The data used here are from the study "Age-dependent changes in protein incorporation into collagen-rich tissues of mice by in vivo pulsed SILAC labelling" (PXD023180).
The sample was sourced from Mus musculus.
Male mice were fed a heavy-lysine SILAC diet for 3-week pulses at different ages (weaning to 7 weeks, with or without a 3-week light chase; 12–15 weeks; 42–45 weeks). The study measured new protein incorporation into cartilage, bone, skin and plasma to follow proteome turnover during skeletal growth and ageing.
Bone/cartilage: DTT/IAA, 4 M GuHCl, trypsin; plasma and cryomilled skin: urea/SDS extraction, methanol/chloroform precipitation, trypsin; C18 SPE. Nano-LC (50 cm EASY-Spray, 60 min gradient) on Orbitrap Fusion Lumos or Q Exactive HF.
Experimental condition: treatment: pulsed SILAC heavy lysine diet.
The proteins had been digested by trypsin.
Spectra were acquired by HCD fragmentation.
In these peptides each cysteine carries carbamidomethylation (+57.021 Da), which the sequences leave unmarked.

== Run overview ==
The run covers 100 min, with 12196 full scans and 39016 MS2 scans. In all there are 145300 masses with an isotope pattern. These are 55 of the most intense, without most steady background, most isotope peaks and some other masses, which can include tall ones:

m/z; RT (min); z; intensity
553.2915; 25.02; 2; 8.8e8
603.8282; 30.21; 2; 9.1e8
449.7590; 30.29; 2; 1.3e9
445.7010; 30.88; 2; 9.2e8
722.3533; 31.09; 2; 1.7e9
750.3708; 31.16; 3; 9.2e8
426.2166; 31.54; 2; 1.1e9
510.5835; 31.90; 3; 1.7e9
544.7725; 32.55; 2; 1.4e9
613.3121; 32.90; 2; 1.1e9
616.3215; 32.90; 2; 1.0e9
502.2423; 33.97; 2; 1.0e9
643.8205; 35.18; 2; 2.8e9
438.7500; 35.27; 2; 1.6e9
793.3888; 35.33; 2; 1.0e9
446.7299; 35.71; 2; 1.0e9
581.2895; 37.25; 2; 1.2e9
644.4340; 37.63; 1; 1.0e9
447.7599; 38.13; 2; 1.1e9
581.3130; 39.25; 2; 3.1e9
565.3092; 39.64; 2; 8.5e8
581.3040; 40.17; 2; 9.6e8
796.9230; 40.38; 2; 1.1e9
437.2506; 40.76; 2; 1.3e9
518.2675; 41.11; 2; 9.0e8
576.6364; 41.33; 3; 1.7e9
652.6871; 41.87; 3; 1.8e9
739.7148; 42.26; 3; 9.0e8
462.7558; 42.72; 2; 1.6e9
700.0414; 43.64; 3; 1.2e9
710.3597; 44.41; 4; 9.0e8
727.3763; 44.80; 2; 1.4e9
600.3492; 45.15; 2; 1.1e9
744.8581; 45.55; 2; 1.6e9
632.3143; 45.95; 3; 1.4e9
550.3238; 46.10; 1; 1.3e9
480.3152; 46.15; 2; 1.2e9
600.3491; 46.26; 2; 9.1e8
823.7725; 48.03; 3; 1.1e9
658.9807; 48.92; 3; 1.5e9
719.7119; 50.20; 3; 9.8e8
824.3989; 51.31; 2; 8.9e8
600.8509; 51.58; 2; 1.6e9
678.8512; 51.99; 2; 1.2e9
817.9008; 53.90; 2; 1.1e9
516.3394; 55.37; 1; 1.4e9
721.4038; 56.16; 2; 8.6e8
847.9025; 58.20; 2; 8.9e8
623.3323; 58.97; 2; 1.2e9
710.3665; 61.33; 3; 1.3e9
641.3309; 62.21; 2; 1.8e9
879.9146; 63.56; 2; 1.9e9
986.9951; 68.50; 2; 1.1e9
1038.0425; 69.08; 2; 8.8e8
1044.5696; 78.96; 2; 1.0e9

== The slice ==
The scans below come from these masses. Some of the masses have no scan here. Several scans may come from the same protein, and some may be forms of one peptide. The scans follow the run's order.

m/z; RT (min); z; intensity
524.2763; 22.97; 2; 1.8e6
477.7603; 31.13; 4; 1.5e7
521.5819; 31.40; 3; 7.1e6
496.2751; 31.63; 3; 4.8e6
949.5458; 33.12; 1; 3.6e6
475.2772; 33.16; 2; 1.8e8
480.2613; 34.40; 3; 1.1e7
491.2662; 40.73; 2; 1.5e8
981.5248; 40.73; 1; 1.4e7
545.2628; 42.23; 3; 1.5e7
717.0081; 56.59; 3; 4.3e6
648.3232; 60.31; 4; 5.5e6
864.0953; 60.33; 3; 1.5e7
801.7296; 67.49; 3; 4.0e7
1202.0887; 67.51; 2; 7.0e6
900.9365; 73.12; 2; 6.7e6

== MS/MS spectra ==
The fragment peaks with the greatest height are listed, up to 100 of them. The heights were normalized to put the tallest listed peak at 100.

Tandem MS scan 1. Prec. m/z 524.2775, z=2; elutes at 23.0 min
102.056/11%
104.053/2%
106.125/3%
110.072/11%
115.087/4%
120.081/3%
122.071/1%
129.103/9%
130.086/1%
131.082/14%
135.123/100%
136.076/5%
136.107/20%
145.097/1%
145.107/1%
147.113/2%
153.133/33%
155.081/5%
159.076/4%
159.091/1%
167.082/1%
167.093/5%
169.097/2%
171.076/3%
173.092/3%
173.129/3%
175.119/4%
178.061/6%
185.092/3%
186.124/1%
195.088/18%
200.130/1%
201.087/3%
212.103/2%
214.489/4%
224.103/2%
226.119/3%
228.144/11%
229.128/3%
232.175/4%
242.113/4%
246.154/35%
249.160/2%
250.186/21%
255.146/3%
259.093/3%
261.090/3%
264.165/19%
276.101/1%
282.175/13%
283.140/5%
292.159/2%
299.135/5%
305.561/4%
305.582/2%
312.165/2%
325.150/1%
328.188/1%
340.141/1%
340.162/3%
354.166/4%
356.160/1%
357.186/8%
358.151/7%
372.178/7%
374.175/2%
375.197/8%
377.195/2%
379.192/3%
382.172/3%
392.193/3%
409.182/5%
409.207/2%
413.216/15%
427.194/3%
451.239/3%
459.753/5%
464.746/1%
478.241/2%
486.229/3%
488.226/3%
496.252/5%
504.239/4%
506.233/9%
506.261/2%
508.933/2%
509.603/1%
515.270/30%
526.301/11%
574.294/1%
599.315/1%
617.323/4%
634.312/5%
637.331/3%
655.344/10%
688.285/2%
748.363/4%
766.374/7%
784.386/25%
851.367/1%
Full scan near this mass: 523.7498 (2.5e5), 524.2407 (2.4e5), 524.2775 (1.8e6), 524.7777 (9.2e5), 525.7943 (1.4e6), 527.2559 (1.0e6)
Candidate sequences: {"EK(+6.02)EELMEK(+6.02)": "99%"}
Source protein: Moesin (Msn, P26041)
Peaks accounted for:
mz,ion
102.056,a1
104.053,immonium M
135.123,y1-18
136.107,y1-17
153.133,y1
246.154,b2-18
264.165,b2
282.175,y2
354.166,int(EEL-18)
372.178,int(EEL)
374.175,int(ELM)
375.197,b3-18
413.216,y3
451.239,y7-17^2
459.753,y7^2
504.239,b4-18
515.270,parent-18^2
526.301,y4
617.323,b5-18
637.331,y5-18
655.344,y5
748.363,b6-18
766.374,b6
784.386,y6

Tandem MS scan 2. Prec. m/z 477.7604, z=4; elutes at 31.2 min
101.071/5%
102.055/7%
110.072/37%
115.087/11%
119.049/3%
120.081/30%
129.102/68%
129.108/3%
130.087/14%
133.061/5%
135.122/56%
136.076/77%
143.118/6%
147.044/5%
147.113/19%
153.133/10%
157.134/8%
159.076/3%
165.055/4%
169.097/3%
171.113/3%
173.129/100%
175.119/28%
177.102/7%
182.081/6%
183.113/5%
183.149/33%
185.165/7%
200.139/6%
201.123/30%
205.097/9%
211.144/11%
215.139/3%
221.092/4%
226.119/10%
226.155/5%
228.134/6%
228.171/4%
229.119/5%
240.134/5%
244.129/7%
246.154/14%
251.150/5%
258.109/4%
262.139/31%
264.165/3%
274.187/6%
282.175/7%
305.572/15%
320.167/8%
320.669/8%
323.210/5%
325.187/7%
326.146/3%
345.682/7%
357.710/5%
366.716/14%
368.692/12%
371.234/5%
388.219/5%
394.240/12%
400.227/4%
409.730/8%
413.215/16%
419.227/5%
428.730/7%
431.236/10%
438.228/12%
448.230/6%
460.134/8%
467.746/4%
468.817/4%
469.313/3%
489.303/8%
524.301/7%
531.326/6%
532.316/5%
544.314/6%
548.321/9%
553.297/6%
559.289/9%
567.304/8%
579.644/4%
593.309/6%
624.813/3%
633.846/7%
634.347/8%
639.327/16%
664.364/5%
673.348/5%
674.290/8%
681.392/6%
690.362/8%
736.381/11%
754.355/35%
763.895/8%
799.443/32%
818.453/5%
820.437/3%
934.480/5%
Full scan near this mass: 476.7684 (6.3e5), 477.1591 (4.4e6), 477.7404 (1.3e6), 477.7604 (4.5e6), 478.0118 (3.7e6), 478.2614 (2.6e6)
Candidate sequences: {"KPLNIDHLSDDKLR(+0.98)DK": "40%", "none of these": "60%"}
Source protein: Troponin T, fast skeletal muscle (Tnnt3, Q9QZ47), if the peptide is right
Peaks accounted for:
mz,ion
110.072,immonium H
129.102,y1-18
130.087,y1-17
147.113,y1
226.155,b2
244.129,y2-18
262.139,y2
388.219,y6^2
409.730,b7^2
419.227,y3
448.230,y11^3
532.316,y4
567.304,b10^2
624.813,b11^2
664.364,b6-17
681.392,b6
818.453,b7

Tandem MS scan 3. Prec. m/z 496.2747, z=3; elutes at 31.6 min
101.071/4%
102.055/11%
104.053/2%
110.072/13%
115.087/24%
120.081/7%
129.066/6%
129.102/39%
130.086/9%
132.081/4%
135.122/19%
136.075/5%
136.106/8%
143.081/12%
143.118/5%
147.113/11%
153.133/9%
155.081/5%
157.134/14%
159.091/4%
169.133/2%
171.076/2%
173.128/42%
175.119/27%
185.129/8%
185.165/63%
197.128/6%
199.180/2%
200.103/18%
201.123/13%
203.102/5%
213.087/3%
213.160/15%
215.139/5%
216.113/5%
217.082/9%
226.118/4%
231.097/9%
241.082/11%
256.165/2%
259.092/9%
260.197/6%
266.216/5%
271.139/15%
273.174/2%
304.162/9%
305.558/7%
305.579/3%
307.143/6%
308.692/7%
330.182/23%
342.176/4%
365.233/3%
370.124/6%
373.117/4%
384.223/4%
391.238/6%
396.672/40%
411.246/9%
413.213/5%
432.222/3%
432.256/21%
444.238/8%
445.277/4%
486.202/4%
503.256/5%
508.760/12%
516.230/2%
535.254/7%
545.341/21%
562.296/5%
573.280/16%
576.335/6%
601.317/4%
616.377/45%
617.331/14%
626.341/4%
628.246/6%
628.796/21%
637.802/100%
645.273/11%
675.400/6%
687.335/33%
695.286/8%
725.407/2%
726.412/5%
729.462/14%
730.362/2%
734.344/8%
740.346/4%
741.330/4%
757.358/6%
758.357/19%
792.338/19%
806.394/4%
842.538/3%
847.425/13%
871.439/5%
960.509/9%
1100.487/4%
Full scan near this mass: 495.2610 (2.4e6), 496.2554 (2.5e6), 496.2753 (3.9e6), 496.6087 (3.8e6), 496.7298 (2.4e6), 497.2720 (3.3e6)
Candidate sequences: {"KEEEELIALKER": "99%"}
Source protein: Troponin T, fast skeletal muscle (Tnnt3, Q9QZ47)
Peaks accounted for:
mz,ion
102.055,immonium E
175.119,y1
273.174,y4^2
304.162,y2
308.692,y5^2
365.233,y6^2
432.256,y3
516.230,b4
545.341,y4
616.377,y5
628.246,b5-17
645.273,b5
729.462,y6
730.362,a6
740.346,b6-18
741.330,b6-17
758.357,b6
842.538,y7
871.439,b7

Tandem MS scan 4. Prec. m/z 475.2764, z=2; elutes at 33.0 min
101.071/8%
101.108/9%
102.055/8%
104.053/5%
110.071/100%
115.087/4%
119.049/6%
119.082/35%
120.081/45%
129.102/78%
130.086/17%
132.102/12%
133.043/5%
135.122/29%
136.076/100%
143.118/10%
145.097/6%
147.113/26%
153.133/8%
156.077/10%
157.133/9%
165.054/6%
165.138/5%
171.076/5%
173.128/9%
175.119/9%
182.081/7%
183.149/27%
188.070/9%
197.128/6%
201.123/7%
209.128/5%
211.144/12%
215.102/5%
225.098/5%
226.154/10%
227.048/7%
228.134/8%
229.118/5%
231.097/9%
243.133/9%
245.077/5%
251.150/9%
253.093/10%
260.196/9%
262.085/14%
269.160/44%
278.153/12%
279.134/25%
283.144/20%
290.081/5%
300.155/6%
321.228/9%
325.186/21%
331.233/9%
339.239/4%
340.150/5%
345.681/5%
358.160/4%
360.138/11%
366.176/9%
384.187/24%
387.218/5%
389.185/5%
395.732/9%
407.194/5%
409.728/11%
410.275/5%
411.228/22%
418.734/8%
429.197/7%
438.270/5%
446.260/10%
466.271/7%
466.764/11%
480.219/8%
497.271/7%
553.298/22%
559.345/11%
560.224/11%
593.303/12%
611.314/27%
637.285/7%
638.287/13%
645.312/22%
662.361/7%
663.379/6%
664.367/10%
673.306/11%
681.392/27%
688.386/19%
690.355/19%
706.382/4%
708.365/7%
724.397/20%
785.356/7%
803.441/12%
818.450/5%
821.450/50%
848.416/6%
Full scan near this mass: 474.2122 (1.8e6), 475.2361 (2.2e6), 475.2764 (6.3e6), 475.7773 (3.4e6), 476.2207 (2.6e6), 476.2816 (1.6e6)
Candidate sequences: {"KPLNIDHL": "99%"}
Source protein: Troponin T, fast skeletal muscle (Tnnt3, Q9QZ47)
Peaks accounted for:
mz,ion
101.108,a1
110.071,immonium H
132.102,y1
209.128,b2-17
226.154,b2
251.150,y2-18
269.160,y2
321.228,b3-18
325.186,int(PLN)
339.239,b3
366.176,y3-18
384.187,y3
409.728,b7^2
411.228,y7^2
438.270,int(PLNI)
466.271,parent-18^2
466.764,parent-17^2
480.219,int(NIDH)
497.271,y4
553.298,int(PLNID)
593.303,y5-18
611.314,y5
663.379,b6-18
664.367,b6-17
681.392,b6
690.355,int(PLNIDH)
706.382,y6-18
724.397,y6
803.441,y7-18
818.450,b7
821.450,y7

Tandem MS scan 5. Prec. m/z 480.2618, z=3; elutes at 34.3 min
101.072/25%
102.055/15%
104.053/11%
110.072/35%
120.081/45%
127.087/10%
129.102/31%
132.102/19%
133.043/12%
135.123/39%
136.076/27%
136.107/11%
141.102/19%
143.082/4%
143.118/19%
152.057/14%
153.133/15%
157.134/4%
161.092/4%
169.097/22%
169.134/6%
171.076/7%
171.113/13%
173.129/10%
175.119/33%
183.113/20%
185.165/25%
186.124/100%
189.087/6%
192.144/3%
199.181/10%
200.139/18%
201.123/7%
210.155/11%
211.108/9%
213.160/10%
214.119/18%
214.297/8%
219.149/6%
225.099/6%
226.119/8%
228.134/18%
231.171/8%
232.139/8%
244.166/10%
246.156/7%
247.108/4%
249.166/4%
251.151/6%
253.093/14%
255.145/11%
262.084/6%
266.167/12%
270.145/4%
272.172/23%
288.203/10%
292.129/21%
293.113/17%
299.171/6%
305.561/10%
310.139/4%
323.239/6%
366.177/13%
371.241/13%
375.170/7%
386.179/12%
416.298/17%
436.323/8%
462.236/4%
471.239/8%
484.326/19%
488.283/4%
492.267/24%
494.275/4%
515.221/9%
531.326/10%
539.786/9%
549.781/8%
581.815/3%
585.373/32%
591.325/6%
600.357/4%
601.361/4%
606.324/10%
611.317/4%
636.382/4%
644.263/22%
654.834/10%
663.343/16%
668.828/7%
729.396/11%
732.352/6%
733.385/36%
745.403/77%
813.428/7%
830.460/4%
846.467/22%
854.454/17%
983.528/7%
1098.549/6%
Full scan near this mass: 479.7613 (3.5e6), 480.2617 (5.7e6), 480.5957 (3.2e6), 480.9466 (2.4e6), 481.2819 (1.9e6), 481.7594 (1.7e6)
Candidate sequences: {"LNIDHLSDDKLR": "99%"}
Source protein: Troponin T, fast skeletal muscle (Tnnt3, Q9QZ47)
Peaks accounted for:
mz,ion
110.072,immonium H
175.119,y1
200.139,a2
211.108,b2-17
228.134,b2
266.167,y4^2
288.203,y2
366.177,int(IDH)
416.298,y3
492.267,y8^2
531.326,y4
549.781,y9^2
606.324,y10^2
654.834,y11-17^2
663.343,y11^2
733.385,y6
846.467,y7
983.528,y8
1098.549,y9

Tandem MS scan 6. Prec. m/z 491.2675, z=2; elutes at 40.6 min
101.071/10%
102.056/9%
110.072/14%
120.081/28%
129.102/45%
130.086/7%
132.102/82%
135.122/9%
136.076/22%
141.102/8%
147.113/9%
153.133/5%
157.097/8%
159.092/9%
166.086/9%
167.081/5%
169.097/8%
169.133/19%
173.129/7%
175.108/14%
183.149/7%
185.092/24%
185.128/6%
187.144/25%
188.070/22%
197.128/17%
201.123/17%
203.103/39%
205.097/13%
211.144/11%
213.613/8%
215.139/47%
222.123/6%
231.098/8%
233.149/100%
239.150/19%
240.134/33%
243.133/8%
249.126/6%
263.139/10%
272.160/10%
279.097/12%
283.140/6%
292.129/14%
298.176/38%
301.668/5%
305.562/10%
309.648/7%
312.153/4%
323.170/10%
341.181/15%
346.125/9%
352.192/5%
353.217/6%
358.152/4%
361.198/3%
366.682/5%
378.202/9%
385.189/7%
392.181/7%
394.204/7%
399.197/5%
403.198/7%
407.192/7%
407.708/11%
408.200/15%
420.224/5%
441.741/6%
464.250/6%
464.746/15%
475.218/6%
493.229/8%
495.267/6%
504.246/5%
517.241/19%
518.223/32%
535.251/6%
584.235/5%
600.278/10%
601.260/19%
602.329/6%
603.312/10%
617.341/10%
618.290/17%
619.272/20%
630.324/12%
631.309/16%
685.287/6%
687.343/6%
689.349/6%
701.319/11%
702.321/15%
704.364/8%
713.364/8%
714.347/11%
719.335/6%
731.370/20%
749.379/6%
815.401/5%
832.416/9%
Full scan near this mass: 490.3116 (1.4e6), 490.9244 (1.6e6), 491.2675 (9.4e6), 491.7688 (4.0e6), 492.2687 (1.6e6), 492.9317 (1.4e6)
Candidate sequences: {"QKYDITTL": "98%"}
Source protein: Troponin T, fast skeletal muscle (Tnnt3, Q9QZ47)
Peaks accounted for:
mz,ion
101.071,a1
132.102,y1
136.076,immonium Y
215.139,y2-18
233.149,y2
239.150,b2-18
240.134,b2-17
366.682,b6-17^2
392.181,int(YDI)
403.198,b3-17
407.192,int(KYD)
420.224,b3
493.229,int(YDIT)
517.241,b4-18
518.223,b4-17
535.251,b4
630.324,b5-18
631.309,b5-17
731.370,b6-18
749.379,b6
832.416,b7-18

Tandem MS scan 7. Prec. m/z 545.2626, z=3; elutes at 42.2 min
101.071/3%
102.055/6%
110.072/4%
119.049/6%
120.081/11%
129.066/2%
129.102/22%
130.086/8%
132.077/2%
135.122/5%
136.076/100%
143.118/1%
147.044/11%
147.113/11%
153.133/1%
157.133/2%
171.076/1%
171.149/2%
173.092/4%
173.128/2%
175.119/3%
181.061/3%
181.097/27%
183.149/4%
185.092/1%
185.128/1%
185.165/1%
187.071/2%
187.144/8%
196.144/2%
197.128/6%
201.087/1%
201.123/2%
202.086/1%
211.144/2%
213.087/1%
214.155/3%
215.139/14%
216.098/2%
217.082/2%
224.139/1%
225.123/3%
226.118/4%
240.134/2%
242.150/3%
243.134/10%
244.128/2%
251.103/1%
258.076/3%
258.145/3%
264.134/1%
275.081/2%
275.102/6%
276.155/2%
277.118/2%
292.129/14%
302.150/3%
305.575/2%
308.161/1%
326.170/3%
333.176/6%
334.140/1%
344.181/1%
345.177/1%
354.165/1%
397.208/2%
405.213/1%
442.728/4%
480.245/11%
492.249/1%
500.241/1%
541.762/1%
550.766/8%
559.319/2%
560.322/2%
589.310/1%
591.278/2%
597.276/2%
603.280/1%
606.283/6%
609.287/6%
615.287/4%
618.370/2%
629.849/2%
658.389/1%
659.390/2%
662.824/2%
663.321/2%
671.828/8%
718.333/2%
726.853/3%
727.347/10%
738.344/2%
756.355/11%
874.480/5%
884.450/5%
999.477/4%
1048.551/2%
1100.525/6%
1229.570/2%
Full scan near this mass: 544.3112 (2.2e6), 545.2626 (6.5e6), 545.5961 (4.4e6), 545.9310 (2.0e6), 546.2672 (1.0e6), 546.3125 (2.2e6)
Candidate sequences: {"YQLETDKFEFGEK": "99%"}
Source protein: Troponin T, fast skeletal muscle (Tnnt3, Q9QZ47)
Peaks accounted for:
mz,ion
101.071,immonium Q
102.055,immonium E
120.081,immonium F
129.102,y1-18
130.086,y1-17
136.076,immonium Y
147.113,y1
187.071,int(GE)
214.155,int(QL-28)
215.139,int(LE-28)
217.082,int(TD)
225.123,int(LE-18)
242.150,int(QL)
243.134,int(LE)
244.128,int(DK)
258.145,y2-18
264.134,a2
275.102,b2-17
276.155,y2
277.118,int(FE)
292.129,b2
326.170,int(LET-18)
333.176,y3
334.140,int(EFG)
344.181,int(LET)
345.177,int(TDK)
405.213,b3
442.728,y7^2
480.245,y4
500.241,y8^2
541.762,y9-18^2
550.766,y9^2
591.278,y5-18
606.283,y10-18^2
609.287,y5
615.287,y10^2
662.824,y11-18^2
663.321,y11-17^2
671.828,y11^2
726.853,y12-18^2
727.347,y12-17^2
738.344,y6-18
756.355,y6
884.450,y7
999.477,y8
1100.525,y9
1229.570,y10

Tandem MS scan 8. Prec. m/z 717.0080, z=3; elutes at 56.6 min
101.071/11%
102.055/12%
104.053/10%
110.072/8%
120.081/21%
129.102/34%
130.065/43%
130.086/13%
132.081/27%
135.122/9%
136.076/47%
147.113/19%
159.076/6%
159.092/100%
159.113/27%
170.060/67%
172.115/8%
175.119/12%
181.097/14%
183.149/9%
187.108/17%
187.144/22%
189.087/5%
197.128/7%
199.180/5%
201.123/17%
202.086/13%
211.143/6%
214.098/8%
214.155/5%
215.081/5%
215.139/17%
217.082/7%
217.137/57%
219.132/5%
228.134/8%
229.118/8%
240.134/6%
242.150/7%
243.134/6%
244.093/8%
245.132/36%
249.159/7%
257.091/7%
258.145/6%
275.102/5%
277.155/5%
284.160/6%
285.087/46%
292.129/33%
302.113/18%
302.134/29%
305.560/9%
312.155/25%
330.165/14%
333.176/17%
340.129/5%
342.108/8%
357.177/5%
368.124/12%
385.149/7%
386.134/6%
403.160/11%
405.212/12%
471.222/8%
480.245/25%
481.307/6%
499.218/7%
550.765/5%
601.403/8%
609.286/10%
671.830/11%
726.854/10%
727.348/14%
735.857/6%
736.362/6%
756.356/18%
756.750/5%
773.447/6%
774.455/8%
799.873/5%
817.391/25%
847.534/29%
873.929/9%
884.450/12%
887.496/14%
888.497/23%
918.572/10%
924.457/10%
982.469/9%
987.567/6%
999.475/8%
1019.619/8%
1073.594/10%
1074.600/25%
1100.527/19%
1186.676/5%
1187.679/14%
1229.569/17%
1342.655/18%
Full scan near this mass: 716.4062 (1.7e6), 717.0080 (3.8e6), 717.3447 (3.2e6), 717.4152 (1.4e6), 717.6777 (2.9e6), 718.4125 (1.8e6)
Against scan 7, this peptide measures about 515.24 Da heavier. Shared peaks include scan 7's y5, y6, y7, y8, y9, y9^2, y10 and y11^2.
Candidate sequences: {"WDTLYQLETDKFEFGEK": "99%"}
Source protein: Troponin T, fast skeletal muscle (Tnnt3, Q9QZ47)
Peaks accounted for:
mz,ion
101.071,immonium Q
102.055,immonium E
120.081,immonium F
129.102,y1-18
130.086,y1-17
136.076,immonium Y
147.113,y1
159.092,immonium W
258.145,y2-18
302.113,b2
312.155,int(DTL-18)
330.165,int(DTL)
333.176,y3
385.149,b3-18
403.160,b3
405.212,int(LYQ)
480.245,y4
550.765,y9^2
609.286,y5
671.830,y11^2
726.854,y12-18^2
727.348,y12-17^2
735.857,y12^2
736.362,y12^2 iso1
756.356,y6
817.391,y13^2
873.929,y14^2
884.450,y7
924.457,y15^2
999.475,y8
1100.527,y9
1229.569,y10
1342.655,y11

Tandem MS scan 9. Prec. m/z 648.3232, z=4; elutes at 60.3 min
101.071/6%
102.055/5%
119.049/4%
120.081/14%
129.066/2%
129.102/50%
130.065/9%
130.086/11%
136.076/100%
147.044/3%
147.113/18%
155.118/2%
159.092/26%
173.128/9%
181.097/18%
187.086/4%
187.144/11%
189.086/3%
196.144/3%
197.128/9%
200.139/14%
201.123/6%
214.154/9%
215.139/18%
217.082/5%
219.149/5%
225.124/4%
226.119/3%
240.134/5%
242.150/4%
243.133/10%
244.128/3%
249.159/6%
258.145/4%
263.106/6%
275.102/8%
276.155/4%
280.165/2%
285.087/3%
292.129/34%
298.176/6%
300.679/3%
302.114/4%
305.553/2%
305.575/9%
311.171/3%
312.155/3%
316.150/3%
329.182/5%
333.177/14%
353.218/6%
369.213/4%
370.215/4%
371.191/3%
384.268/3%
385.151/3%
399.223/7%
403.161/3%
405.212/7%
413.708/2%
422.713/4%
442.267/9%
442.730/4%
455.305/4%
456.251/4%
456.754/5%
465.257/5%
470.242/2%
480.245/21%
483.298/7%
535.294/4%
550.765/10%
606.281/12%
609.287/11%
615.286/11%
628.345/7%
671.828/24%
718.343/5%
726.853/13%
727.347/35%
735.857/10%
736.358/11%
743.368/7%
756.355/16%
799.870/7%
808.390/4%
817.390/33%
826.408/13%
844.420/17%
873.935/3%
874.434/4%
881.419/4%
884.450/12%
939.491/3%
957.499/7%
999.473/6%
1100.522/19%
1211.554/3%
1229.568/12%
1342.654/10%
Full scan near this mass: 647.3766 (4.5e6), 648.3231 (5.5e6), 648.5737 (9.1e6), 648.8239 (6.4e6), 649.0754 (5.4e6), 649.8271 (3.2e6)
Relative to scan 8, this peptide measures about 441.26 Da heavier. Shared peaks include that scan's y9, y9^2, y10, y11, y11^2, y12^2, y13^2 and y14^2. Shifted by that mass: scan 8's b2 to 743.368 (b6 here), b3 to 844.420 (b7 here).
Candidate sequences: {"AKELWDTLYQLETDKFEFGEK": "99%"}
Source protein: Troponin T, fast skeletal muscle (Tnnt3, Q9QZ47)
Peaks accounted for:
mz,ion
101.071,immonium Q
102.055,immonium E
120.081,immonium F
129.102,y1-18
130.086,y1-17
136.076,immonium Y
147.113,y1
159.092,immonium W
187.144,int(TL-28)
189.086,int(DT-28)
197.128,int(TL-18)
200.139,b2
214.154,int(QL-28)
215.139,int(TL)
217.082,int(DT)
225.124,int(EL-18)
242.150,int(QL)
243.133,int(EL)
244.128,int(DK)
258.145,y2-18
276.155,y2
292.129,int(YQ)
302.114,int(WD)
311.171,b3-18
312.155,b3-17
316.150,y3-17
329.182,b3
333.177,y3
371.191,int(QLE)
385.151,int(WDT-18)
403.161,int(WDT)
405.212,int(LYQ)
413.708,b7-18^2
422.713,b7^2
442.267,b4
442.730,y7^2
480.245,y4
550.765,y9^2
606.281,y10-18^2
609.287,y5
615.286,y10^2
628.345,b5
671.828,y11^2
726.853,y12-18^2
727.347,y12-17^2
735.857,y12^2
736.358,y12^2 iso1
743.368,b6
756.355,y6
808.390,y13-18^2
817.390,y13^2
826.408,b7-18
844.420,b7
873.935,y14^2
874.434,y14^2 iso1
884.450,y7
939.491,b8-18
957.499,b8
999.473,y8
1100.522,y9
1211.554,y10-18
1229.568,y10
1342.654,y11

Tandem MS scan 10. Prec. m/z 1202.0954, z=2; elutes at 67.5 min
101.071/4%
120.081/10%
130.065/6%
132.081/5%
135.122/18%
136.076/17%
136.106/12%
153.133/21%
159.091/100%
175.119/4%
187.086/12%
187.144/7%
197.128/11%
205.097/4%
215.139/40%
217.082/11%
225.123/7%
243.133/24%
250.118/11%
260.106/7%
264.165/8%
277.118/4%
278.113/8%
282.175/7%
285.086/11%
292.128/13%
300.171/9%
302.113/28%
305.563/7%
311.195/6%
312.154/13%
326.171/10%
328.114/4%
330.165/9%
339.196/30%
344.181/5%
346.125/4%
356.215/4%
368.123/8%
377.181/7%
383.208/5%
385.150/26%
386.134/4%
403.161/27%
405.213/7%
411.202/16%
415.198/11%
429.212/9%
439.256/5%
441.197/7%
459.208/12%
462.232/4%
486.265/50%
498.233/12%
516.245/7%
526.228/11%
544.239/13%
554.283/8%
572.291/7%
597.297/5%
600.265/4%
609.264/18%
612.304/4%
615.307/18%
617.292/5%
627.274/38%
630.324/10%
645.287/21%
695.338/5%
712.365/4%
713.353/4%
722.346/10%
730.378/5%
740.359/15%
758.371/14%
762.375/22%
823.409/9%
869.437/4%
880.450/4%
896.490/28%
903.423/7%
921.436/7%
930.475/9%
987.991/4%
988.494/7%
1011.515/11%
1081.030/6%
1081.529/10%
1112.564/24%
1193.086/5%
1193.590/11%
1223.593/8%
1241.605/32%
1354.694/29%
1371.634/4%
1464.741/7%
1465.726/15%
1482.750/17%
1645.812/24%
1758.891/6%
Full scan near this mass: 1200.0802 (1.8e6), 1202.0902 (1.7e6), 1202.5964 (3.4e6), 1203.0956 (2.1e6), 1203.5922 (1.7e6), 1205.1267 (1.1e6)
Candidate sequences: {"ELWDTLYQLETDK(+6.02)FEFGEK(+6.02)": "99%"}
Source protein: Troponin T, fast skeletal muscle (Tnnt3, Q9QZ47)
Peaks accounted for:
mz,ion
101.071,immonium Q
120.081,immonium F
135.122,y1-18
136.076,immonium Y
136.106,y1-17
153.133,y1
159.091,immonium W
205.097,int(FG)
215.139,a2
217.082,int(DT)
225.123,b2-18
243.133,b2
264.165,y2-18
277.118,int(FE)
282.175,y2
292.128,int(YQ)
300.171,int(LW)
302.113,int(WD)
312.154,int(DTL-18)
326.171,int(LET-18)
328.114,int(ETD-18)
330.165,int(DTL)
339.196,y3
344.181,int(LET)
346.125,int(ETD)
385.150,int(WDT-18)
403.161,int(WDT)
405.213,int(LYQ)
411.202,b3-18
415.198,int(LWD)
429.212,b3
459.208,int(LETD)
486.265,y4
516.245,a4
526.228,b4-18
544.239,b4
597.297,y5-18
612.304,y10-18^2
615.307,y5
617.292,a5
627.274,b5-18
645.287,b5
730.378,a6
740.359,b6-18
758.371,b6
762.375,y6
823.409,y13^2
896.490,y7
903.423,b7-18
921.436,b7
930.475,y15^2
987.991,y16^2
988.494,y16^2 iso1
1011.515,y8
1081.030,y17^2
1081.529,y17^2 iso1
1112.564,y9
1193.086,parent-18^2
1193.590,parent-18^2 iso1
1223.593,y10-18
1241.605,y10
1354.694,y11
1464.741,y12-18
1465.726,y12-17
1482.750,y12
1645.812,y13
1758.891,y14

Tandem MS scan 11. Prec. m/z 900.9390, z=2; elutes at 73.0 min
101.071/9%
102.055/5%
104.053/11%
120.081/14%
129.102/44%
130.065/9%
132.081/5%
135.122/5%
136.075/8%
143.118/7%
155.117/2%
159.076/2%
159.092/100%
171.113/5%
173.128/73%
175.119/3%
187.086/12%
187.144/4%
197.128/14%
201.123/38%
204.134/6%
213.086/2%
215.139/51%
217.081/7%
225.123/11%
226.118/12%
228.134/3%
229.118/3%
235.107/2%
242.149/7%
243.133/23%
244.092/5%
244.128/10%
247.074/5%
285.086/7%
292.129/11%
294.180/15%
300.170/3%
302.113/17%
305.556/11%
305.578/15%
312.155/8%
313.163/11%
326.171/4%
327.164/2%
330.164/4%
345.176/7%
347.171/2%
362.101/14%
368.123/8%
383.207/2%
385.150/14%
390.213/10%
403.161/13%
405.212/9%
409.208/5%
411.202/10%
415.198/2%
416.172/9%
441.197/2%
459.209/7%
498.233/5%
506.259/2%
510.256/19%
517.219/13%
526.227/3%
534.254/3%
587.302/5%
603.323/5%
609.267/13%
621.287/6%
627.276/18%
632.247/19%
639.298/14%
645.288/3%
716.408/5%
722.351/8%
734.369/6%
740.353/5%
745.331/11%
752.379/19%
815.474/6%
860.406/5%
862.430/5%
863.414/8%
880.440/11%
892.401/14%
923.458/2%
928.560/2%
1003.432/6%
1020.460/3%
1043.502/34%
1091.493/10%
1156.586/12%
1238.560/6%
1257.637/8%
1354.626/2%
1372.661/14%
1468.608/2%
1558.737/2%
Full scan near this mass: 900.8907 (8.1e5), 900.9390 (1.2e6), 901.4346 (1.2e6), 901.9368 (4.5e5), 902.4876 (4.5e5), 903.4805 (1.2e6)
Against scan 10, this peptide measures about 602.31 Da lighter. Recurring here: that scan's b2 and b5. Shifted by that mass: that scan's y7 to 294.180 (y2 here), y8 to 409.208 (y3 here), y9 to 510.256 (y4 here), y10 to 639.298 (y5 here), y11 to 752.379 (y6 here).
Candidate sequences: {"ELWDTLYQLETDKF": "99%"}
Source protein: Troponin T, fast skeletal muscle (Tnnt3, Q9QZ47)
Peaks accounted for:
mz,ion
101.071,immonium Q
102.055,a1
120.081,immonium F
136.075,immonium Y
159.092,immonium W
215.139,a2
217.081,int(DT)
225.123,b2-18
242.149,int(QL)
243.133,b2
244.128,int(DK)
292.129,int(YQ)
294.180,y2
300.170,int(LW)
302.113,int(WD)
312.155,int(DTL-18)
327.164,int(TDK-18)
330.164,int(DTL)
345.176,int(TDK)
385.150,int(WDT-18)
403.161,int(WDT)
405.212,int(LYQ)
409.208,y3
411.202,b3-18
415.198,int(LWD)
459.209,int(LETD)
506.259,int(TLYQ)
510.256,y4
526.227,b4-18
534.254,int(YQLE)
621.287,y5-18
627.276,b5-18
639.298,y5
645.288,b5
734.369,y6-18
740.353,b6-18
752.379,y6
862.430,y7-18
863.414,y7-17
880.440,y7
1043.502,y8
1156.586,y9
1257.637,y10
1372.661,y11
1558.737,y12

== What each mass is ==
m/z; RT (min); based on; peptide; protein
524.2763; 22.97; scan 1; EK(+6.02)EELMEK(+6.02); Msn
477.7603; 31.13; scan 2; KPLNIDHLSDDKLR(+0.98)DK (only a guess); Tnnt3, if the peptide is right
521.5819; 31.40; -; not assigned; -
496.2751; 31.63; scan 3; KEEEELIALKER; Tnnt3
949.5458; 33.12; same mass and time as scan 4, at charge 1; KPLNIDHL; Tnnt3
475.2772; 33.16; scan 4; KPLNIDHL; Tnnt3
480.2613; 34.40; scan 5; LNIDHLSDDKLR; Tnnt3
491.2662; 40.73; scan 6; QKYDITTL; Tnnt3
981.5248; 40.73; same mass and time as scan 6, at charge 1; QKYDITTL; Tnnt3
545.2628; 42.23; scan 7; YQLETDKFEFGEK; Tnnt3
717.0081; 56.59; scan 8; WDTLYQLETDKFEFGEK; Tnnt3
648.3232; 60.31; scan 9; AKELWDTLYQLETDKFEFGEK; Tnnt3
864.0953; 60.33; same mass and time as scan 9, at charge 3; AKELWDTLYQLETDKFEFGEK; Tnnt3
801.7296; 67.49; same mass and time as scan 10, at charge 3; ELWDTLYQLETDK(+6.02)FEFGEK(+6.02); Tnnt3
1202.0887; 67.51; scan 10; ELWDTLYQLETDK(+6.02)FEFGEK(+6.02); Tnnt3
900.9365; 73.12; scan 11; ELWDTLYQLETDKF; Tnnt3

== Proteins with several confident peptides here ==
- Scans 3, 4, 5, 6, 7, 8, 9, 10 and 11: 9 peptides of Troponin T, fast skeletal muscle (Tnnt3, Q9QZ47). These scans cover residues 98-109, 198-211, 214-234 and 238-245 of its 272 residues. Scan 2 may belong here too.